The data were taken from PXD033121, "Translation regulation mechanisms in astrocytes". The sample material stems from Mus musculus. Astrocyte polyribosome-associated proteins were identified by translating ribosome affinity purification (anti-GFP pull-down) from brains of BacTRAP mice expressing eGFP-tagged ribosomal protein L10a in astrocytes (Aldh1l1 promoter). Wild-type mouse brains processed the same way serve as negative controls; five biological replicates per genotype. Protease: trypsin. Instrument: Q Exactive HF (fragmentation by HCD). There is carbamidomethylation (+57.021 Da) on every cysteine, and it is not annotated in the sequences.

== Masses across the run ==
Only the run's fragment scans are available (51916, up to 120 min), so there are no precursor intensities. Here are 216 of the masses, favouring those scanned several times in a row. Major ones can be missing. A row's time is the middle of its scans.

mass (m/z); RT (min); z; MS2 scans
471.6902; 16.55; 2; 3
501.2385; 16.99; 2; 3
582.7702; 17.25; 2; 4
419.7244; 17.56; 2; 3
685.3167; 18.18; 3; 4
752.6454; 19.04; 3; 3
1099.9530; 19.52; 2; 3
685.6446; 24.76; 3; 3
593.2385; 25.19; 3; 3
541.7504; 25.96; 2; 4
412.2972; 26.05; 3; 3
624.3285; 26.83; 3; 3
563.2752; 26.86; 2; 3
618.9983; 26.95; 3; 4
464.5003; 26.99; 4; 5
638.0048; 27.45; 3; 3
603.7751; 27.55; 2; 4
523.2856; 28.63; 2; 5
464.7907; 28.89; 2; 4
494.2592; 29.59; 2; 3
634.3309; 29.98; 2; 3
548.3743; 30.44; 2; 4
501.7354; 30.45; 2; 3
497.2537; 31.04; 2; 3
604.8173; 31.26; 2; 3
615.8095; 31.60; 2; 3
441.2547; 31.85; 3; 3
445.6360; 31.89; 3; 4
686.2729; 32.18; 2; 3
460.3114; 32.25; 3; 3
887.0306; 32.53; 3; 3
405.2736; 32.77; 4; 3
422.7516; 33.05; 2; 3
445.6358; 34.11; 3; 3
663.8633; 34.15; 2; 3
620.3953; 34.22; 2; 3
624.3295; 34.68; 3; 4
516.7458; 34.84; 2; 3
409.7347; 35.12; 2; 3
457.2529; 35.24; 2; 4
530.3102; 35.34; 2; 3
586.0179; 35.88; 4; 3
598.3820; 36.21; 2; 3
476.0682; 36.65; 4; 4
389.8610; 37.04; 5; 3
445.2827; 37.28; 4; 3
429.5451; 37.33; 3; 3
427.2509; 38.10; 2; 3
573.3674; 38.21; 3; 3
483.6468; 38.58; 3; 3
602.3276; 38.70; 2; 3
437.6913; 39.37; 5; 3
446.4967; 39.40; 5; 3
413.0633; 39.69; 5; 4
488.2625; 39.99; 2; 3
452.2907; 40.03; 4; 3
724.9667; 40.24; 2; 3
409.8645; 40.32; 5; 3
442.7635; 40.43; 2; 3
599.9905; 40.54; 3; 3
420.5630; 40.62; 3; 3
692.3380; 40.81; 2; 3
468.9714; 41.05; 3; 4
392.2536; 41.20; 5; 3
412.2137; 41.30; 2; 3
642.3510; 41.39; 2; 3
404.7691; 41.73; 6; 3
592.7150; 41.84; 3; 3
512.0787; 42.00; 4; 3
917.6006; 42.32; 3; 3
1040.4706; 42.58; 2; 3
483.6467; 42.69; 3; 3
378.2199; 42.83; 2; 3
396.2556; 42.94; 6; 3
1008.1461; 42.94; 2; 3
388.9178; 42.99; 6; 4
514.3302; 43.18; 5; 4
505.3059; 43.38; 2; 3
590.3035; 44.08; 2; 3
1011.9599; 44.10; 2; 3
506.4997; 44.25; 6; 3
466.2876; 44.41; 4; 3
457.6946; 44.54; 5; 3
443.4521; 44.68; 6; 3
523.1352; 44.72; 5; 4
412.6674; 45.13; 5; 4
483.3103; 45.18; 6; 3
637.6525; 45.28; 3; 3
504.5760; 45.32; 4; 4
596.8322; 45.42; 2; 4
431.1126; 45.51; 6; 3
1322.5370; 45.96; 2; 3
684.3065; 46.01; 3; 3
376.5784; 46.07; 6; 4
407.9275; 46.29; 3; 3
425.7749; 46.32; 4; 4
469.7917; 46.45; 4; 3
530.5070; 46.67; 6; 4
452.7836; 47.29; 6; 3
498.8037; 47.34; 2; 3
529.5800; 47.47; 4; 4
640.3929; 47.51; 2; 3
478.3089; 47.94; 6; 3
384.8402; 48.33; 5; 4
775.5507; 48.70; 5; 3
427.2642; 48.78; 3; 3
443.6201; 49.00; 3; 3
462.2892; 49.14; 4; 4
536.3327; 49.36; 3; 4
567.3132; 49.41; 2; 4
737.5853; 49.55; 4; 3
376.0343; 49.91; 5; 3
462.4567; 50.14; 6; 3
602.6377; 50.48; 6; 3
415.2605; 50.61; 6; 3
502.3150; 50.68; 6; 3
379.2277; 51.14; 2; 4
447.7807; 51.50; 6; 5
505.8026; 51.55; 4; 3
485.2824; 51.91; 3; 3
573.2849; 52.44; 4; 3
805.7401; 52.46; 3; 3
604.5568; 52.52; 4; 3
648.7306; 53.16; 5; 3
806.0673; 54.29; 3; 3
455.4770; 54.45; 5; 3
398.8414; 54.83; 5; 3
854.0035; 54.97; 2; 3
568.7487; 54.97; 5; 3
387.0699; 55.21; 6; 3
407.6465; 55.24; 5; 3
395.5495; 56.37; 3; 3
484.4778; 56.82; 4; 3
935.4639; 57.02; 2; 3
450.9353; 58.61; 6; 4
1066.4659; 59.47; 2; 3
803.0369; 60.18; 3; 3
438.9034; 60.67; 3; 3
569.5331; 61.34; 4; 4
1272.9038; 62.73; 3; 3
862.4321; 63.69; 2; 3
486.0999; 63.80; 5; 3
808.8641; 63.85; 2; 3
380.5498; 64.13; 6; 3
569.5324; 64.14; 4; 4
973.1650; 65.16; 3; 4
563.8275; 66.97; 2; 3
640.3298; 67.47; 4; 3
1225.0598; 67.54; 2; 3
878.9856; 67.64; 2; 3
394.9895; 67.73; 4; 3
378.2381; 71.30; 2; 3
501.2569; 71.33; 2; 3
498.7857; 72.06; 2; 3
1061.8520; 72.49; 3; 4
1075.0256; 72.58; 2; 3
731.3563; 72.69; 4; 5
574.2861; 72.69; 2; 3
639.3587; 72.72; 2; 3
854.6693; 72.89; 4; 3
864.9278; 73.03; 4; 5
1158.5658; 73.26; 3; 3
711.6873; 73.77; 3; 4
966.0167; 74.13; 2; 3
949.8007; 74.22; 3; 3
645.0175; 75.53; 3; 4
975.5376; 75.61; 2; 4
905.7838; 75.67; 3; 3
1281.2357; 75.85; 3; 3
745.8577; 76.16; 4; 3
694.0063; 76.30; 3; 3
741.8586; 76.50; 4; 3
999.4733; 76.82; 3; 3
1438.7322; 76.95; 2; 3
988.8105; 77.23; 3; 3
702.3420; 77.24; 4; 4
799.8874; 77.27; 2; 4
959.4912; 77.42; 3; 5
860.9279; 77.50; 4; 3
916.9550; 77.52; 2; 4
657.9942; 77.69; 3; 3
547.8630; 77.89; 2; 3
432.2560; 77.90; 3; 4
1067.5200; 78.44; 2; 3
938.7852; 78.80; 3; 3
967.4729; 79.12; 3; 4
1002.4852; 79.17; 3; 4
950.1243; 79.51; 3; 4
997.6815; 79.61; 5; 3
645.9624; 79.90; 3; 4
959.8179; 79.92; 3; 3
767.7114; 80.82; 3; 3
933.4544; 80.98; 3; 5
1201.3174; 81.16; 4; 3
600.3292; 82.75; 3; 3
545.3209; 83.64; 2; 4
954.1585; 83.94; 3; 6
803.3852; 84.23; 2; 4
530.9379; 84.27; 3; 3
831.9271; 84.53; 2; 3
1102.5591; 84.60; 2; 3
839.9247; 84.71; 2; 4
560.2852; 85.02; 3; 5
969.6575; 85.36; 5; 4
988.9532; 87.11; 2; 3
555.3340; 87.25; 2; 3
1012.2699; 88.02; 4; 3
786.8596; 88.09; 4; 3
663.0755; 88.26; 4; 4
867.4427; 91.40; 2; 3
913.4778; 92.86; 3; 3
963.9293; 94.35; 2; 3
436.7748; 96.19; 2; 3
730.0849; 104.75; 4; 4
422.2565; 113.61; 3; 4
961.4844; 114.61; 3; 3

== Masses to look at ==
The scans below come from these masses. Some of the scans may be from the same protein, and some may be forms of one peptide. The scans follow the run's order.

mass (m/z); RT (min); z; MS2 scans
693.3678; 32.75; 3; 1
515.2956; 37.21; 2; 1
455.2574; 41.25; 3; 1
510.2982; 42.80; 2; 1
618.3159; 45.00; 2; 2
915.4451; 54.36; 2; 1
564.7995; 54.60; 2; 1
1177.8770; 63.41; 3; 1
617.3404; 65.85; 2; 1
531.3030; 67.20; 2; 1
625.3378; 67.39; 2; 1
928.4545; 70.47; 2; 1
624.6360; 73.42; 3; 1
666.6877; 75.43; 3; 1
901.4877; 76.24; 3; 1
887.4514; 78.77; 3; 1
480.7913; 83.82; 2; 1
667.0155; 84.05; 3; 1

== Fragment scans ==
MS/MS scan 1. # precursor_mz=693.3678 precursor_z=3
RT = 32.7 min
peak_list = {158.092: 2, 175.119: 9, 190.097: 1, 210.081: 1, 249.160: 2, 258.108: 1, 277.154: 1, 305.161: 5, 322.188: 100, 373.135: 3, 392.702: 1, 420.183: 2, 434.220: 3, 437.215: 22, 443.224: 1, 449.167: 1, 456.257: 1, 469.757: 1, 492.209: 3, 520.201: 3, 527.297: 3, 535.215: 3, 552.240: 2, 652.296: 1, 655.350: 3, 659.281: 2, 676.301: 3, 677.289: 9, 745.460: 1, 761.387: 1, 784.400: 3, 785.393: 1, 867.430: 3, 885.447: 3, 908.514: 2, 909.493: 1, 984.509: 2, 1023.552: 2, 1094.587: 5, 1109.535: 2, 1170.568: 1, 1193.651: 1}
Top candidate: RVEAAQETVADYQQTIKK
Probability correct: 99%
Alternatives: -
Protein: Dynactin subunit 1 (Dctn1, O08788)
Peaks accounted for: 1094.587 is y9, 527.297 is b5, 655.350 is b6, 784.400 is b7, 434.220 is b8-18^2, 885.447 is b8, 867.430 is b8-18, 1023.552 is y8, 908.514 is y7, 984.509 is b9, 1193.651 is y10, 443.224 is b8^2, 392.702 is b7^2, 1170.568 is b11, 456.257 is b4, 745.460 is y6

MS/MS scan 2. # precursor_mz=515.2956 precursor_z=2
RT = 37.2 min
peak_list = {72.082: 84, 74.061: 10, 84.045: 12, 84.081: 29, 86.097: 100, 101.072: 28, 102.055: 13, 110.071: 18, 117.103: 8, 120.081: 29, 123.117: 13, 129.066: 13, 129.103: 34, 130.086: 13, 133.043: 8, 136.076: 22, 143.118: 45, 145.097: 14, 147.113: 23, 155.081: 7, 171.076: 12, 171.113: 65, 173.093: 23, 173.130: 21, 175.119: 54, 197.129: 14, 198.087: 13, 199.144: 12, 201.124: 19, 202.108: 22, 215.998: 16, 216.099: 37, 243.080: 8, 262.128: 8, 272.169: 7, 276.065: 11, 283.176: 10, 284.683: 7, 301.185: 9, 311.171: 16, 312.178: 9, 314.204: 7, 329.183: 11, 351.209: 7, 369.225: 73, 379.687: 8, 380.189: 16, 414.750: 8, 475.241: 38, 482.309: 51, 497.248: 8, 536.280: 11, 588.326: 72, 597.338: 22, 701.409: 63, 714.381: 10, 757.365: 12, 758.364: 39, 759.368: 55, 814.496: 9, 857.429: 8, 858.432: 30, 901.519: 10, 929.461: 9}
Top candidate: GASLLLYHR
Probability correct: 99%
Alternatives: -
Protein: SLIT-ROBO Rho GTPase-activating protein 3 (Srgap3, Q812A2) (or a close relative)
Peaks accounted for: 86.097 is imm(L/I), 588.326 is y4, 701.409 is y5, 175.119 is y1, 475.241 is y3, 216.099 is b3, 101.072 is a2, 136.076 is imm(Y), 110.071 is imm(H), 311.171 is b4-18, 129.066 is b2, 198.087 is b3-18, 329.183 is b4, 901.519 is y7, 312.178 is y2, 814.496 is y6, 301.185 is a4, 351.209 is y5^2

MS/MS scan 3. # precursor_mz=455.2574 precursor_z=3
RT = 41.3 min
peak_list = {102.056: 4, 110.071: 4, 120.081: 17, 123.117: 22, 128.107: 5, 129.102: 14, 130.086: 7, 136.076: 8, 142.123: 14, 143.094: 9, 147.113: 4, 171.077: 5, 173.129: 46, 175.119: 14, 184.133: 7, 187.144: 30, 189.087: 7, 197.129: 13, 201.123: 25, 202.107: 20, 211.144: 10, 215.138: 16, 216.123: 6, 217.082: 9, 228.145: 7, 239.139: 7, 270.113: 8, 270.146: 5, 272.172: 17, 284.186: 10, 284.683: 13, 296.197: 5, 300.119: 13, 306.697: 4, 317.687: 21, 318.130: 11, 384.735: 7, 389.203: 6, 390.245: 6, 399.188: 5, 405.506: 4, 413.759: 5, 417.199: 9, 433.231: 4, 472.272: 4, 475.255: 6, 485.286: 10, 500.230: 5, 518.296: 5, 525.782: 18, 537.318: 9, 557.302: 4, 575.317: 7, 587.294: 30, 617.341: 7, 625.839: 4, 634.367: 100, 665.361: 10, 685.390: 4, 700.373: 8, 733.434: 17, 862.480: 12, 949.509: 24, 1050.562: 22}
Top candidate: ITVTSEVPFSKR
Probability correct: 99%
Alternatives: -
Protein: Large ribosomal subunit protein eL22 (Rpl22, P67984)
Peaks accounted for: 634.367 is y5, 173.129 is internal TV-28, 187.144 is a2, 201.123 is internal TV, 949.509 is y8, 1050.562 is y9, 317.687 is y5^2, 525.782 is y9^2, 733.434 is y6, 120.081 is imm(F), 215.138 is b2, 175.119 is y1, 300.119 is internal TSE-18, 197.129 is b2-18, 862.480 is y7, 318.130 is internal TSE, 417.199 is internal VTSE, 537.318 is y4, 217.082 is internal SE, 189.087 is internal TS, 575.317 is y10^2, 617.341 is y5-17, 390.245 is y3, 389.203 is internal TVTS, 475.255 is y8^2, 296.197 is b3-18, 171.077 is internal TS-18, 102.056 is imm(E), 625.839 is y11^2

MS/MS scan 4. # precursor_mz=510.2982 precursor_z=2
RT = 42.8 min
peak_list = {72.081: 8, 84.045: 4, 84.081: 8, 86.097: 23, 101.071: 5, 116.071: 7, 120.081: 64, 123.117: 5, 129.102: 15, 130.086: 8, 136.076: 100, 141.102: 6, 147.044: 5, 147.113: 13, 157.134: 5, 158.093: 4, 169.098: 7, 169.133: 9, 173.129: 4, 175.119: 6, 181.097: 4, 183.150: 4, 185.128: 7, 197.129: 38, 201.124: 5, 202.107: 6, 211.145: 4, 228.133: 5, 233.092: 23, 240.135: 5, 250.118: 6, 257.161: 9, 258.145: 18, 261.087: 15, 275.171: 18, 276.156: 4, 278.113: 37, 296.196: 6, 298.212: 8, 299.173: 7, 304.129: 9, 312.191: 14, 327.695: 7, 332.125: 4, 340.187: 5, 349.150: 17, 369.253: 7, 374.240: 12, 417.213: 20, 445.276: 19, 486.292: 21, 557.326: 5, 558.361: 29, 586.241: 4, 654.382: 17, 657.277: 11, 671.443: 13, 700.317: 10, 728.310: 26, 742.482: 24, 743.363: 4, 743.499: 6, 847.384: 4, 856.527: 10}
Top candidate: YNALLAVQK
Probability correct: 99%
Alternatives: -
Protein: V-type proton ATPase subunit H (Atp6v1h, Q8BVE3)
Peaks accounted for: 136.076 is imm(Y), 278.113 is b2, 558.361 is y5, 742.482 is y7, 86.097 is imm(L/I), 445.276 is y4, 275.171 is y2, 258.145 is y2-17, 349.150 is b3, 129.102 is y1-18, 261.087 is b2-17, 671.443 is y6, 147.113 is y1, 374.240 is y3, 856.527 is y8, 257.161 is y2-18, 84.081 is imm(K-17), 298.212 is internal ALL, 130.086 is y1-17, 72.081 is imm(V), 299.173 is internal NAL, 185.128 is internal AL, 250.118 is a2, 228.133 is internal VQ, 101.071 is imm(Q), 157.134 is internal AL-28, 332.125 is b3-17, 84.045 is imm(Q-17)

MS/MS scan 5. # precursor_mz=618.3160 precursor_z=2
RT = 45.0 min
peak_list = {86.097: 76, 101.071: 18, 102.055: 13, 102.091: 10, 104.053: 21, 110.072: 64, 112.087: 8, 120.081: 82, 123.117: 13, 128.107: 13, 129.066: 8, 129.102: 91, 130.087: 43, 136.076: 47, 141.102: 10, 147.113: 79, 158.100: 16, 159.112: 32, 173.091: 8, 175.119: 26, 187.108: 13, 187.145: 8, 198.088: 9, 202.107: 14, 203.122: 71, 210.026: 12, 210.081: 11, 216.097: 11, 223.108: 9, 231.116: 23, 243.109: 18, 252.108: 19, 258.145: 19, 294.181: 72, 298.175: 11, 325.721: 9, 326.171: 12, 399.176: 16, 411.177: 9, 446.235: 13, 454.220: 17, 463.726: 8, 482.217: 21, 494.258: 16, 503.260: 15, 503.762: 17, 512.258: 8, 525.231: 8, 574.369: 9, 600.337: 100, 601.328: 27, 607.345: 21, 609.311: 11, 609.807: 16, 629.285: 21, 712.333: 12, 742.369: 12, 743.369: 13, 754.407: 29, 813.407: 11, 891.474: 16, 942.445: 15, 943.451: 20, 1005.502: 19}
Top candidate: MVNHFIAEFK
Probability correct: 99%
Alternatives: -
Protein: Heat shock cognate 71 kDa protein (Hspa8, P63017)
Peaks accounted for: 129.102 is y1-18, 120.081 is imm(F), 147.113 is y1, 86.097 is imm(L/I), 294.181 is y2, 203.122 is a2, 110.072 is imm(H), 130.087 is y1-17, 754.407 is y6, 231.116 is b2, 607.345 is y5, 104.053 is imm(M), 629.285 is b5, 482.217 is b4, 252.108 is internal NH, 503.762 is y8^2 M+1, 454.220 is a4, 399.176 is internal NHF, 891.474 is y7, 609.807 is precursor-17^2, 494.258 is y4, 942.445 is b8, 503.260 is y8^2, 446.235 is y7^2, 102.055 is imm(E), 742.369 is b6, 813.407 is b7, 609.311 is precursor-18^2, 512.258 is internal NHFI

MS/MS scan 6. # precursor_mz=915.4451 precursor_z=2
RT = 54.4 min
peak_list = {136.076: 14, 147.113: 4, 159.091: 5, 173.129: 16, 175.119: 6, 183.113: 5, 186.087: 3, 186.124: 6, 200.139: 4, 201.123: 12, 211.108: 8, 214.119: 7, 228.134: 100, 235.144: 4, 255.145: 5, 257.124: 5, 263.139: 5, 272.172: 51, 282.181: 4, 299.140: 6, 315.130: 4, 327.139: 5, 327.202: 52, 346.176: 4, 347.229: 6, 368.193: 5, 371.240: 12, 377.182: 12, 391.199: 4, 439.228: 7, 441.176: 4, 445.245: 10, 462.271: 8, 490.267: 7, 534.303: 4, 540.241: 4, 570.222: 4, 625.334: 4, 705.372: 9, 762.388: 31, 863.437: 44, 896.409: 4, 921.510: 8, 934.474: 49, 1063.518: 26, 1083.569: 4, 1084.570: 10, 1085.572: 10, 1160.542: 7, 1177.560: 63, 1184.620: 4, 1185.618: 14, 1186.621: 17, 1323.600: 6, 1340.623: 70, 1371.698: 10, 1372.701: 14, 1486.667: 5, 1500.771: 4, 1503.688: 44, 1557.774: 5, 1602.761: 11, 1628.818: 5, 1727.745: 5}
Top candidate: INVYYNEATGGNYVPR
Probability correct: 99%
Alternatives: -
Protein: Tubulin beta-4A chain (Tubb4a, Q9D6F9)
Peaks accounted for: 228.134 is b2, 1340.623 is y12, 1177.560 is y11, 327.202 is b3, 272.172 is y2, 934.474 is y9, 1503.688 is y13, 863.437 is y8, 762.388 is y7, 1063.518 is y10, 136.076 is imm(Y), 377.182 is internal NVY, 371.240 is y3, 1602.761 is y14, 705.372 is y6, 462.271 is a4, 211.108 is b2-17, 214.119 is internal NV, 1160.542 is y11-17, 490.267 is b4, 175.119 is y1, 1323.600 is y12-17, 186.124 is internal NV-28, 1486.667 is y13-17, 263.139 is internal VY, 255.145 is y2-17, 200.139 is a2, 534.303 is y4, 896.409 is b7, 235.144 is internal VY-28, 315.130 is internal NEA, 441.176 is internal YYN, 570.222 is internal YYNE

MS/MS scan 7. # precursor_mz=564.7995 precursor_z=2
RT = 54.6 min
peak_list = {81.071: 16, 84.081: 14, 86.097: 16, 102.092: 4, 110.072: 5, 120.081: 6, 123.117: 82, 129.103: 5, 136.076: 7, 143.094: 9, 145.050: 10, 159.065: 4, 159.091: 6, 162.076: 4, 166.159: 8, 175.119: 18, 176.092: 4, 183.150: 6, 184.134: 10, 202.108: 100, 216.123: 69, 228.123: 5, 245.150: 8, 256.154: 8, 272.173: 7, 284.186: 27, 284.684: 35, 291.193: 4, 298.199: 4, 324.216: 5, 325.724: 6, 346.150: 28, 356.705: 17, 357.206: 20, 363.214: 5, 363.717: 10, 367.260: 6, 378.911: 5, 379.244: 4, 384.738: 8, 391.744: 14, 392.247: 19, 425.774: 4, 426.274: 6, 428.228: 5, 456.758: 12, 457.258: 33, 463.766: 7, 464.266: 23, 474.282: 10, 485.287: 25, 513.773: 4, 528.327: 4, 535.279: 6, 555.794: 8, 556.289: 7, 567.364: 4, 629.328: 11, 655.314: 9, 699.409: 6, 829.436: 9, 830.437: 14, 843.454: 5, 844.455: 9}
Top candidate: unassigned

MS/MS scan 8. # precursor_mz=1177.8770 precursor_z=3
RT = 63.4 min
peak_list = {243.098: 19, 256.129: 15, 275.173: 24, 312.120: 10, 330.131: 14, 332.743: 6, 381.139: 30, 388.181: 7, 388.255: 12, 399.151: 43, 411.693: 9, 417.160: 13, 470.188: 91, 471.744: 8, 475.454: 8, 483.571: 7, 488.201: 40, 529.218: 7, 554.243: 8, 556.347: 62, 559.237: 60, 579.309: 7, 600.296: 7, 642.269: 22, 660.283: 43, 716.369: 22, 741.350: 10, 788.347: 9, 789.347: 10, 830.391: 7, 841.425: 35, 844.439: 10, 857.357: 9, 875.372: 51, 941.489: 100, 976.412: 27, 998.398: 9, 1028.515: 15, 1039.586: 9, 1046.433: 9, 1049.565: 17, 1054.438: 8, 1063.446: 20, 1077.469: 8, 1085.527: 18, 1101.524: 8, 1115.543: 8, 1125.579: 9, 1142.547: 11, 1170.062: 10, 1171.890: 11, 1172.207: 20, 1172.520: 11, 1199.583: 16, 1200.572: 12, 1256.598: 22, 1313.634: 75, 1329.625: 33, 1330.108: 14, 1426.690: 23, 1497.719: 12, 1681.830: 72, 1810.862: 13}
Top candidate: (ac)-AESSAATQSPSVSSSSSGAEPSALGGGGGSPGACPALGAK
Probability correct: 99%
Alternatives: -
Protein: Reticulon-3 (Rtn3, Q9ES97)
Peaks accounted for: 941.489 is y10, 470.188 is b5-18, 1313.634 is y16, 1681.830 is y20, 556.347 is y6, 559.237 is b6, 875.372 is b9, 399.151 is b4-18, 660.283 is b7, 488.201 is b5, 841.425 is y20^2, 275.173 is y3, 1426.690 is y17, 1256.598 is y15, 642.269 is b7-18, 716.369 is y7, 1172.207 is precursor-17^3, 243.098 is b2, 1085.527 is y12, 1199.583 is y14, 256.129 is internal PSA, 1028.515 is y11, 330.131 is b3, 417.160 is b4, 1810.862 is y21, 388.255 is y4, 1497.719 is y18, 1142.547 is y13, 1171.890 is precursor-18^3, 312.120 is b3-18, 844.439 is y9, 857.357 is b9-18, 788.347 is b8, 554.243 is internal PGACPA, 600.296 is y14^2, 388.181 is internal ATQS

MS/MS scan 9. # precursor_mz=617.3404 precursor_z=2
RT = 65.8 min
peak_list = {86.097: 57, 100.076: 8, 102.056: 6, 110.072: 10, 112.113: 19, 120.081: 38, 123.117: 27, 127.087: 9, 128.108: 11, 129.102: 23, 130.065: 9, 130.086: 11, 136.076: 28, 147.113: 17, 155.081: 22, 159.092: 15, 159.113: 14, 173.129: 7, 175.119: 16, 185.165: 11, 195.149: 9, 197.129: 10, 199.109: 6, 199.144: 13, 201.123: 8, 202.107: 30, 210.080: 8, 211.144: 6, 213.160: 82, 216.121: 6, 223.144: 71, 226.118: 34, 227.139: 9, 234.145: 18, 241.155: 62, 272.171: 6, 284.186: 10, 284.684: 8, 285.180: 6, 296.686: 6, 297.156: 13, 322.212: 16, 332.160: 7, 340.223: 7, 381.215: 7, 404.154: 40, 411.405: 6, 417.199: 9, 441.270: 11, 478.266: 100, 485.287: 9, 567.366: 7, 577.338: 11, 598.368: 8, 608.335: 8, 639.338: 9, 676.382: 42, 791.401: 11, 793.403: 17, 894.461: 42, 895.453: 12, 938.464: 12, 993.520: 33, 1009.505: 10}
Top candidate: (+26)-ITVTSEVPFSK
Probability correct: 85%
Alternatives: -
Protein: Large ribosomal subunit protein eL22 (Rpl22, P67984)
Peaks accounted for: 478.266 is y4, 213.160 is a2, 223.144 is b2-18, 241.155 is b2, 86.097 is imm(L/I), 894.461 is y8, 120.081 is imm(F), 993.520 is y9, 129.102 is y1-18, 112.113 is a1, 234.145 is y2, 793.403 is y7, 147.113 is y1, 322.212 is b3-18, 577.338 is y5, 130.086 is y1-17, 441.270 is b4, 197.129 is internal VP, 417.199 is internal VTSE, 639.338 is b6-18, 201.123 is internal TV, 608.335 is precursor-18^2, 340.223 is b3, 381.215 is y3, 332.160 is internal PFS, 173.129 is internal TV-28, 102.056 is imm(E)

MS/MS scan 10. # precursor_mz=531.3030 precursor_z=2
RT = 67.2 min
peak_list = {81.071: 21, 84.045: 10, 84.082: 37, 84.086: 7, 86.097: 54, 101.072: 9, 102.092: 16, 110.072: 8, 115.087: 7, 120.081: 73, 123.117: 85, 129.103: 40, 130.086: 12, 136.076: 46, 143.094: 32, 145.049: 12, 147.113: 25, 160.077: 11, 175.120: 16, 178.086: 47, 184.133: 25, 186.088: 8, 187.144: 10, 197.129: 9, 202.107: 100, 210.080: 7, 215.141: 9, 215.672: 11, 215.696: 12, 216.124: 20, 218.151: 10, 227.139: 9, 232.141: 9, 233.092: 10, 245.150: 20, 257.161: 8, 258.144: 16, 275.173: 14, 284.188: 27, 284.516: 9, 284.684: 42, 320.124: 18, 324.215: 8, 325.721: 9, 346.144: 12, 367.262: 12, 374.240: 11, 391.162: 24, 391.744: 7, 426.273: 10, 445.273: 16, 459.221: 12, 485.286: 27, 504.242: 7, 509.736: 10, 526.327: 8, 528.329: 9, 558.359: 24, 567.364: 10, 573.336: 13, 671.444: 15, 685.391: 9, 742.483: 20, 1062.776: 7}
Compared with scan 4, this peptide measures about 42.01 Da heavier. Recurring here: scan 4's y1, y2, y3, y4, y5, y6 and y7. Moved by the same mass: scan 4's b2 to 320.124, b3 to 391.162.
Top candidate: (ac)-YNALLAVQK
Probability correct: 85%
Alternatives: -
Protein: V-type proton ATPase subunit H (Atp6v1h, Q8BVE3)
Peaks accounted for: 86.097 is imm(L/I), 178.086 is a1, 136.076 is imm(Y), 129.103 is y1-18, 84.082 is imm(K-17), 147.113 is y1, 558.359 is y5, 391.162 is b3, 742.483 is y7, 320.124 is b2, 258.144 is y2-17, 445.273 is y4, 671.444 is y6, 275.173 is y2, 130.086 is y1-17, 374.240 is y3, 84.045 is imm(Q-17), 101.072 is imm(Q), 257.161 is y2-18, 504.242 is b4

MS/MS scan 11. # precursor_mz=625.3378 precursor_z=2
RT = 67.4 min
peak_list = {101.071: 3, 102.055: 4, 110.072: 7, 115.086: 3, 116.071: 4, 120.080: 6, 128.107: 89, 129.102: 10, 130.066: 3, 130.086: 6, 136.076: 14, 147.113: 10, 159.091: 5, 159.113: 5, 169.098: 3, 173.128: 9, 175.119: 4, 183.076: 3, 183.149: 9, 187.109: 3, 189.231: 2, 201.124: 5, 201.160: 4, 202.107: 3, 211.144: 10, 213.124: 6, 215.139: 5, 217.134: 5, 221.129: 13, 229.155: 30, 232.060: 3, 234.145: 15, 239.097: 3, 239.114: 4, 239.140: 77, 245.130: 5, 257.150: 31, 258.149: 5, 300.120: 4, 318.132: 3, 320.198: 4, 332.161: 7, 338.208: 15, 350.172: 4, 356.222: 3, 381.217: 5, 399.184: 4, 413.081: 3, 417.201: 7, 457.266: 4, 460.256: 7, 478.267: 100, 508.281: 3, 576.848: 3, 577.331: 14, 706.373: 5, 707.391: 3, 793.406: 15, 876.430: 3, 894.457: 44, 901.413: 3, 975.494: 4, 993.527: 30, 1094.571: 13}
Against scan 9, this peptide measures about 15.99 Da heavier. Recurring here: scan 9's y1, y2, y3, y4, y5, y7, y8 and y9. Shifted by that mass: that scan's b2 to 257.150, b3 to 356.222, b4 to 457.266.
Top candidate: (ac)-ITVTSEVPFSK
Probability correct: 85%
Alternatives: -
Protein: Large ribosomal subunit protein eL22 (Rpl22, P67984)
Peaks accounted for: 478.267 is y4, 128.107 is a1, 239.140 is b2-18, 894.457 is y8, 257.150 is b2, 993.527 is y9, 229.155 is a2, 793.406 is y7, 234.145 is y2, 338.208 is b3-18, 577.331 is y5, 1094.571 is y10, 129.102 is y1-18, 147.113 is y1, 173.128 is internal TV-28, 460.256 is y4-18, 332.161 is internal PFS, 417.201 is internal VTSE, 130.086 is y1-17, 120.080 is imm(F), 201.124 is internal TV, 706.373 is y6, 381.217 is y3, 245.130 is internal PF, 217.134 is internal PF-28, 102.055 is imm(E), 300.120 is internal TSE-18, 457.266 is b4, 318.132 is internal TSE, 356.222 is b3

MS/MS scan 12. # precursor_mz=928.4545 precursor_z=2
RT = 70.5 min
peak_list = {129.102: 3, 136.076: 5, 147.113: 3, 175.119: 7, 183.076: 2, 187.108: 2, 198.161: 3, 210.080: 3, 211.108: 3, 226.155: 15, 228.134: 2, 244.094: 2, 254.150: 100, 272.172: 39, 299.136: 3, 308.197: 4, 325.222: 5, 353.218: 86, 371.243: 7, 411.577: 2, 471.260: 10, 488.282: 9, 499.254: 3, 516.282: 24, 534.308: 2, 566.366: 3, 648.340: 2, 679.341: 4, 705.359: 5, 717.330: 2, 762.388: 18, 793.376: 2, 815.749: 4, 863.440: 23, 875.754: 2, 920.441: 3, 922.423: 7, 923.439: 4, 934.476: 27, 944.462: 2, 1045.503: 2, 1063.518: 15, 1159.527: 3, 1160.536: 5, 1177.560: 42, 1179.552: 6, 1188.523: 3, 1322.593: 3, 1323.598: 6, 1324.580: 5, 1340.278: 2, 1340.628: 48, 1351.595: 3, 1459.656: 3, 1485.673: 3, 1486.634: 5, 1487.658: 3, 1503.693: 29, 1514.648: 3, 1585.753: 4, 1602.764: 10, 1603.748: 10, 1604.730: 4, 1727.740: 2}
Compared with scan 6, this peptide measures about 26.02 Da heavier. The peaks in common include that scan's y7, y8, y9, y10, y11, y12, y13 and y14. Shifted by that mass: that scan's b2 to 254.150, b3 to 353.218, b4 to 516.282, b7 to 922.423.
Top candidate: (+26)-INVYYNEATGGNYVPR
Probability correct: 85%
Alternatives: -
Protein: Tubulin beta-4A chain (Tubb4a, Q9D6F9)
Peaks accounted for: 254.150 is b2, 353.218 is b3, 1340.628 is y12, 1177.560 is y11, 272.172 is y2, 1503.693 is y13, 934.476 is y9, 516.282 is b4, 863.440 is y8, 762.388 is y7, 226.155 is a2, 1063.518 is y10, 1602.764 is y14, 371.243 is y3, 175.119 is y1, 922.423 is b7, 1323.598 is y12-17, 1160.536 is y11-17, 136.076 is imm(Y), 1486.634 is y13-17, 705.359 is y6, 325.222 is a3, 679.341 is b5, 1585.753 is y14-17, 1159.527 is y11-18, 1485.673 is b13, 1322.593 is b12, 499.254 is b4-17, 648.340 is y5, 244.094 is internal NE, 534.308 is y4, 1045.503 is y10-18, 793.376 is b6

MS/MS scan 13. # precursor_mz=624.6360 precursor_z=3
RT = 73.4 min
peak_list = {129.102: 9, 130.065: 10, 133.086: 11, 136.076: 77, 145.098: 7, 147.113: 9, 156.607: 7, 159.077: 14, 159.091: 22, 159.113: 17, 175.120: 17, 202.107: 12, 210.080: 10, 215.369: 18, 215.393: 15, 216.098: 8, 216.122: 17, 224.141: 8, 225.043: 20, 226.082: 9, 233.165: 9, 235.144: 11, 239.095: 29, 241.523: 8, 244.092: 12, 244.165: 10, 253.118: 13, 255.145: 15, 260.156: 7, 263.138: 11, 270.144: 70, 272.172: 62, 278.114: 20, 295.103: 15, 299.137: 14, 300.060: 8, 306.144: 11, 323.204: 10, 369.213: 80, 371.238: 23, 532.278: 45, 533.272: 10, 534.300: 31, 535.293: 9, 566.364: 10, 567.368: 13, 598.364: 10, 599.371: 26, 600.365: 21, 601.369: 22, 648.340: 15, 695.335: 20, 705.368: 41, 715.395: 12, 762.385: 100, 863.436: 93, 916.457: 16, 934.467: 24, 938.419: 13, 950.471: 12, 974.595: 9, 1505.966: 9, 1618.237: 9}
Relative to scan 6, the neutral mass is about 42.01 Da heavier. Recurring here: scan 6's y1, y2, y3, y4, y6, y7, y8 and y9. Shifted by that mass: scan 6's b2 to 270.144, b3 to 369.213, b4 to 532.278, b7 to 938.419.
Top candidate: (ac)-INVYYNEATGGNYVPR
Probability correct: 90%
Alternatives: -
Protein: Tubulin beta-4A chain (Tubb4a, Q9D6F9)
Peaks accounted for: 762.385 is y7, 863.436 is y8, 369.213 is b3, 136.076 is imm(Y), 270.144 is b2, 272.172 is y2, 532.278 is b4, 705.368 is y6, 534.300 is y4, 934.467 is y9, 371.238 is y3, 695.335 is b5, 278.114 is internal YN, 175.120 is y1, 916.457 is y9-18, 648.340 is y5, 255.145 is y2-17, 159.077 is internal TG, 253.118 is b2-17, 938.419 is b7, 244.092 is internal NE, 235.144 is internal VY-28, 263.138 is internal VY, 226.082 is internal NE-18, 216.098 is internal TGG

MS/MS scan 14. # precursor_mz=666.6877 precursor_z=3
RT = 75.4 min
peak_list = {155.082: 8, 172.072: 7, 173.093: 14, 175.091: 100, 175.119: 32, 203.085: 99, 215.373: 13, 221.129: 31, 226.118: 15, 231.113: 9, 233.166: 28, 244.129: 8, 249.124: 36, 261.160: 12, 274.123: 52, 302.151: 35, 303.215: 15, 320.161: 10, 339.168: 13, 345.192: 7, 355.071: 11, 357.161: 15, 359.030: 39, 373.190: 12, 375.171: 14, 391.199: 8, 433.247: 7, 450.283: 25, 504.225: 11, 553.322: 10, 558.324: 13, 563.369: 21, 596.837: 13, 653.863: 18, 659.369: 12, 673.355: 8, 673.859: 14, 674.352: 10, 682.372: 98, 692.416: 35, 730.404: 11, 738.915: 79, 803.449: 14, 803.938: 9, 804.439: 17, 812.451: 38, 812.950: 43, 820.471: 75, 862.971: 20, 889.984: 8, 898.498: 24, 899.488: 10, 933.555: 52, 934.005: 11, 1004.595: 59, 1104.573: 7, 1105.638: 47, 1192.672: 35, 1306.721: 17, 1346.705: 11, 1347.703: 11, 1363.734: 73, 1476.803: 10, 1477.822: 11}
Top candidate: MAATFIGNSTAIQELFKR
Probability correct: 99%
Alternatives: -
Protein: Tubulin beta-4A chain (Tubb4a, Q9D6F9)
Peaks accounted for: 175.091 is a2, 203.085 is b2, 682.372 is y12^2, 738.915 is y13^2, 820.471 is y6, 1363.734 is y12, 1004.595 is y8, 933.555 is y7, 274.123 is b3, 1105.638 is y9, 812.950 is y14^2 M+1, 812.451 is y14^2, 249.124 is internal TF, 1192.672 is y10, 692.416 is y5, 302.151 is internal ATF-18, 175.119 is y1, 221.129 is internal TF-28, 233.166 is internal FI-28, 450.283 is y3, 898.498 is y16^2, 563.369 is y4, 862.971 is y15^2, 653.863 is y11^2, 1306.721 is y11, 226.118 is internal AAT-18, 357.161 is b4-18, 303.215 is y2, 375.171 is b4, 673.859 is y12-17^2, 173.093 is internal AT, 803.449 is y6-17, 596.837 is y10^2, 261.160 is internal FI, 730.404 is y13-17^2, 1347.703 is y12-17 M+1, 504.225 is b5-18, 934.005 is y17^2, 1346.705 is y12-17, 320.161 is internal ATF, 553.322 is y9^2, 231.113 is internal TF-18, 803.938 is y14-17^2, 155.082 is internal AT-18, 244.129 is internal AAT, 391.199 is internal AATF, 889.984 is y16-17^2, 172.072 is internal GN, 433.247 is internal ATFI

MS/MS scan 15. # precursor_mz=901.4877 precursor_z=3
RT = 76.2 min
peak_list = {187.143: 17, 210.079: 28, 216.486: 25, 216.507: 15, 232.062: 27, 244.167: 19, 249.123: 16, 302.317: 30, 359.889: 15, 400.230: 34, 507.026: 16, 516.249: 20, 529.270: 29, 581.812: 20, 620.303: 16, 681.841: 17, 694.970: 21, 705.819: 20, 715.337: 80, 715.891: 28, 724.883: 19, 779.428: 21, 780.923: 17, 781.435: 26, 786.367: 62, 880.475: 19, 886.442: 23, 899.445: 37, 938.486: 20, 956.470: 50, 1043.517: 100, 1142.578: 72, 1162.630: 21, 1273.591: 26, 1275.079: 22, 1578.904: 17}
Top candidate: TIEGLRGPPPSGIATLVSGIAGEEPQR
Probability correct: 90%
Alternatives: -
Protein: Dynactin subunit 1 (Dctn1, O08788)
Peaks accounted for: 1043.517 is y10, 715.337 is y6, 1142.578 is y11, 786.367 is y7, 956.470 is y9, 899.445 is y8, 400.230 is y3, 529.270 is y4, 715.891 is b15-17^2, 1162.630 is b12, 938.486 is y9-18, 581.812 is b12^2, 187.143 is a2

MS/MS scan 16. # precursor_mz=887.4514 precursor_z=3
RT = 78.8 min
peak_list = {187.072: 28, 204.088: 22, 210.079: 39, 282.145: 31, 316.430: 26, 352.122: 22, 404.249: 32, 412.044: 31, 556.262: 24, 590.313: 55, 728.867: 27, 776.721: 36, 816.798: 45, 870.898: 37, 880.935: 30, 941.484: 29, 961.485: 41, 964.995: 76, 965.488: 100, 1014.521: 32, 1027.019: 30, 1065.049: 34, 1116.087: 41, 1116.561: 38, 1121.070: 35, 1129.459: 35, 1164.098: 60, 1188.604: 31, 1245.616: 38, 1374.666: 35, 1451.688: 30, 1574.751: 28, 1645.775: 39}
Top candidate: ADFPTTVGLLAAEEGGGLELEGEKEK
Probability correct: 99%
Alternatives: -
Protein: Actin-like protein 6B (Actl6b, Q99MR0)
Peaks accounted for: 965.488 is y19^2 M+1, 964.995 is y19^2, 1164.098 is y23^2, 590.313 is y5, 961.485 is y8, 1645.775 is y16, 1245.616 is y12, 1374.666 is y13, 1065.049 is y21^2, 404.249 is y3, 1014.521 is y20^2, 1188.604 is y11, 1574.751 is y15, 187.072 is b2

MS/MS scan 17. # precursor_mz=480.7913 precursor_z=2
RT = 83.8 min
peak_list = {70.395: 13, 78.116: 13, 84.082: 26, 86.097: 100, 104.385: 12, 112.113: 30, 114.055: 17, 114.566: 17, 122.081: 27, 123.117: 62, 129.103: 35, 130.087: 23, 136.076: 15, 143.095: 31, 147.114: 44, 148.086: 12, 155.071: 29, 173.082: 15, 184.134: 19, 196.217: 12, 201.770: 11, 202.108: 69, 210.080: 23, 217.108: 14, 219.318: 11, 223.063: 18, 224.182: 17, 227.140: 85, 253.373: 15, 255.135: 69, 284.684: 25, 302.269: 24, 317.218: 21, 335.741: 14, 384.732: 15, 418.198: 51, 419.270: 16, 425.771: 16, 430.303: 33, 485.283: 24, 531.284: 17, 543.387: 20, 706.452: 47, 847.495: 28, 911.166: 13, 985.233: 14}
Top candidate: (+26)-LDYILGLK
Probability correct: 80%
Alternatives: -
Protein: Small ribosomal subunit protein uS4 (Rps9, Q6ZWN5), if the peptide is right
Peaks accounted for: 86.097 is imm(L/I), 227.140 is a2, 255.135 is b2, 418.198 is b3, 706.452 is y6, 147.114 is y1, 129.103 is y1-18, 430.303 is y4, 112.113 is a1, 84.082 is imm(K-17), 130.087 is y1-17, 317.218 is y3, 543.387 is y5, 531.284 is b4, 136.076 is imm(Y)

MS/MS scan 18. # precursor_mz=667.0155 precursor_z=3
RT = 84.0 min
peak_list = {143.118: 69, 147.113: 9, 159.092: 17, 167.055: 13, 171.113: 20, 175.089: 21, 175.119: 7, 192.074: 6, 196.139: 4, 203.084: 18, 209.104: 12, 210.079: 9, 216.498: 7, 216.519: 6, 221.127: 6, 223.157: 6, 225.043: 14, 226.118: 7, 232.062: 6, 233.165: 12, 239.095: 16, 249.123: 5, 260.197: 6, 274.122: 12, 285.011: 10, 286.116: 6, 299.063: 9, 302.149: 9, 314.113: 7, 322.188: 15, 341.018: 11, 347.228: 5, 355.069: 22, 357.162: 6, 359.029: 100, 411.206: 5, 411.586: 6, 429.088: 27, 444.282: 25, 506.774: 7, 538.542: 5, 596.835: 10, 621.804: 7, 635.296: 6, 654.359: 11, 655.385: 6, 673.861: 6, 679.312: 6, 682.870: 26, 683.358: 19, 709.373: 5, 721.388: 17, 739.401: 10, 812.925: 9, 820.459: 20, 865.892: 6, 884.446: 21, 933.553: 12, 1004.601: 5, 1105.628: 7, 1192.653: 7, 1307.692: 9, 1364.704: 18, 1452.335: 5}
Compared with scan 14, this peptide measures about 0.98 Da heavier. Shared peaks include that scan's b3, y1, y6, y7, y8, y9, y10 and y10^2. Shifted by that mass, divided by the ion's charge: that scan's y11 to 1307.692, y11^2 to 654.359, y12 to 1364.704, y12^2 to 682.870, y13^2 to 739.401.
Top candidate: MAATFIGN(deam)STAIQELFKR
Probability correct: 98%
Alternatives: -
Protein: Tubulin beta-4A chain (Tubb4a, Q9D6F9)
Peaks accounted for: 682.870 is y12^2, 175.089 is a2, 820.459 is y6, 203.084 is b2, 1364.704 is y12, 933.553 is y7, 274.122 is b3, 654.359 is y11^2, 739.401 is y13^2, 596.835 is y10^2, 1307.692 is y11, 812.925 is y14^2, 1192.653 is y10, 175.119 is y1, 1105.628 is y9, 673.861 is y12-18^2, 357.162 is b4-18, 1004.601 is y8

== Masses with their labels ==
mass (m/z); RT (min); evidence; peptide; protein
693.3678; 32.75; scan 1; RVEAAQETVADYQQTIKK; Dctn1
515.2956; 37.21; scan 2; GASLLLYHR; Srgap3 (or a close relative)
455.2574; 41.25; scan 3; ITVTSEVPFSKR; Rpl22
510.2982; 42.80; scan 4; YNALLAVQK; Atp6v1h
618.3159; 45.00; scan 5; MVNHFIAEFK; Hspa8
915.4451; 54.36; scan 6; INVYYNEATGGNYVPR; Tubb4a
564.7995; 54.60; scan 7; unknown; -
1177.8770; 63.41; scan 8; (ac)-AESSAATQSPSVSSSSSGAEPSALGGGGGSPGACPALGAK; Rtn3
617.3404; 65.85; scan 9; (+26)-ITVTSEVPFSK; Rpl22
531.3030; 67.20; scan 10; (ac)-YNALLAVQK; Atp6v1h
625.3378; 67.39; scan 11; (ac)-ITVTSEVPFSK; Rpl22
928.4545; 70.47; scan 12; (+26)-INVYYNEATGGNYVPR; Tubb4a
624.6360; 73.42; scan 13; (ac)-INVYYNEATGGNYVPR; Tubb4a
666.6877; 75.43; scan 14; MAATFIGNSTAIQELFKR; Tubb4a
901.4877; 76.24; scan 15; TIEGLRGPPPSGIATLVSGIAGEEPQR; Dctn1
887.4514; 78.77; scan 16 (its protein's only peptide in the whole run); ADFPTTVGLLAAEEGGGLELEGEKEK; Actl6b (rests on one peptide)
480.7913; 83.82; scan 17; (+26)-LDYILGLK (uncertain); Rps9, if the peptide is right
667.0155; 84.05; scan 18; MAATFIGN(deam)STAIQELFKR; Tubb4a

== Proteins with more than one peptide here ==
- Scans 1 and 15: 2 peptides of Dynactin subunit 1 (Dctn1, O08788). These scans cover residues 502-519 and 1044-1070 of its 1281 residues.
- Scans 3, 9 and 11: 2 peptides of Large ribosomal subunit protein eL22 (Rpl22, P67984). These scans cover residues 70-81 of its 128 residues.
- Scans 6, 12, 13, 14 and 18: 2 peptides of Tubulin beta-4A chain (Tubb4a, Q9D6F9). These scans cover residues 47-62 and 363-380 of its 444 residues.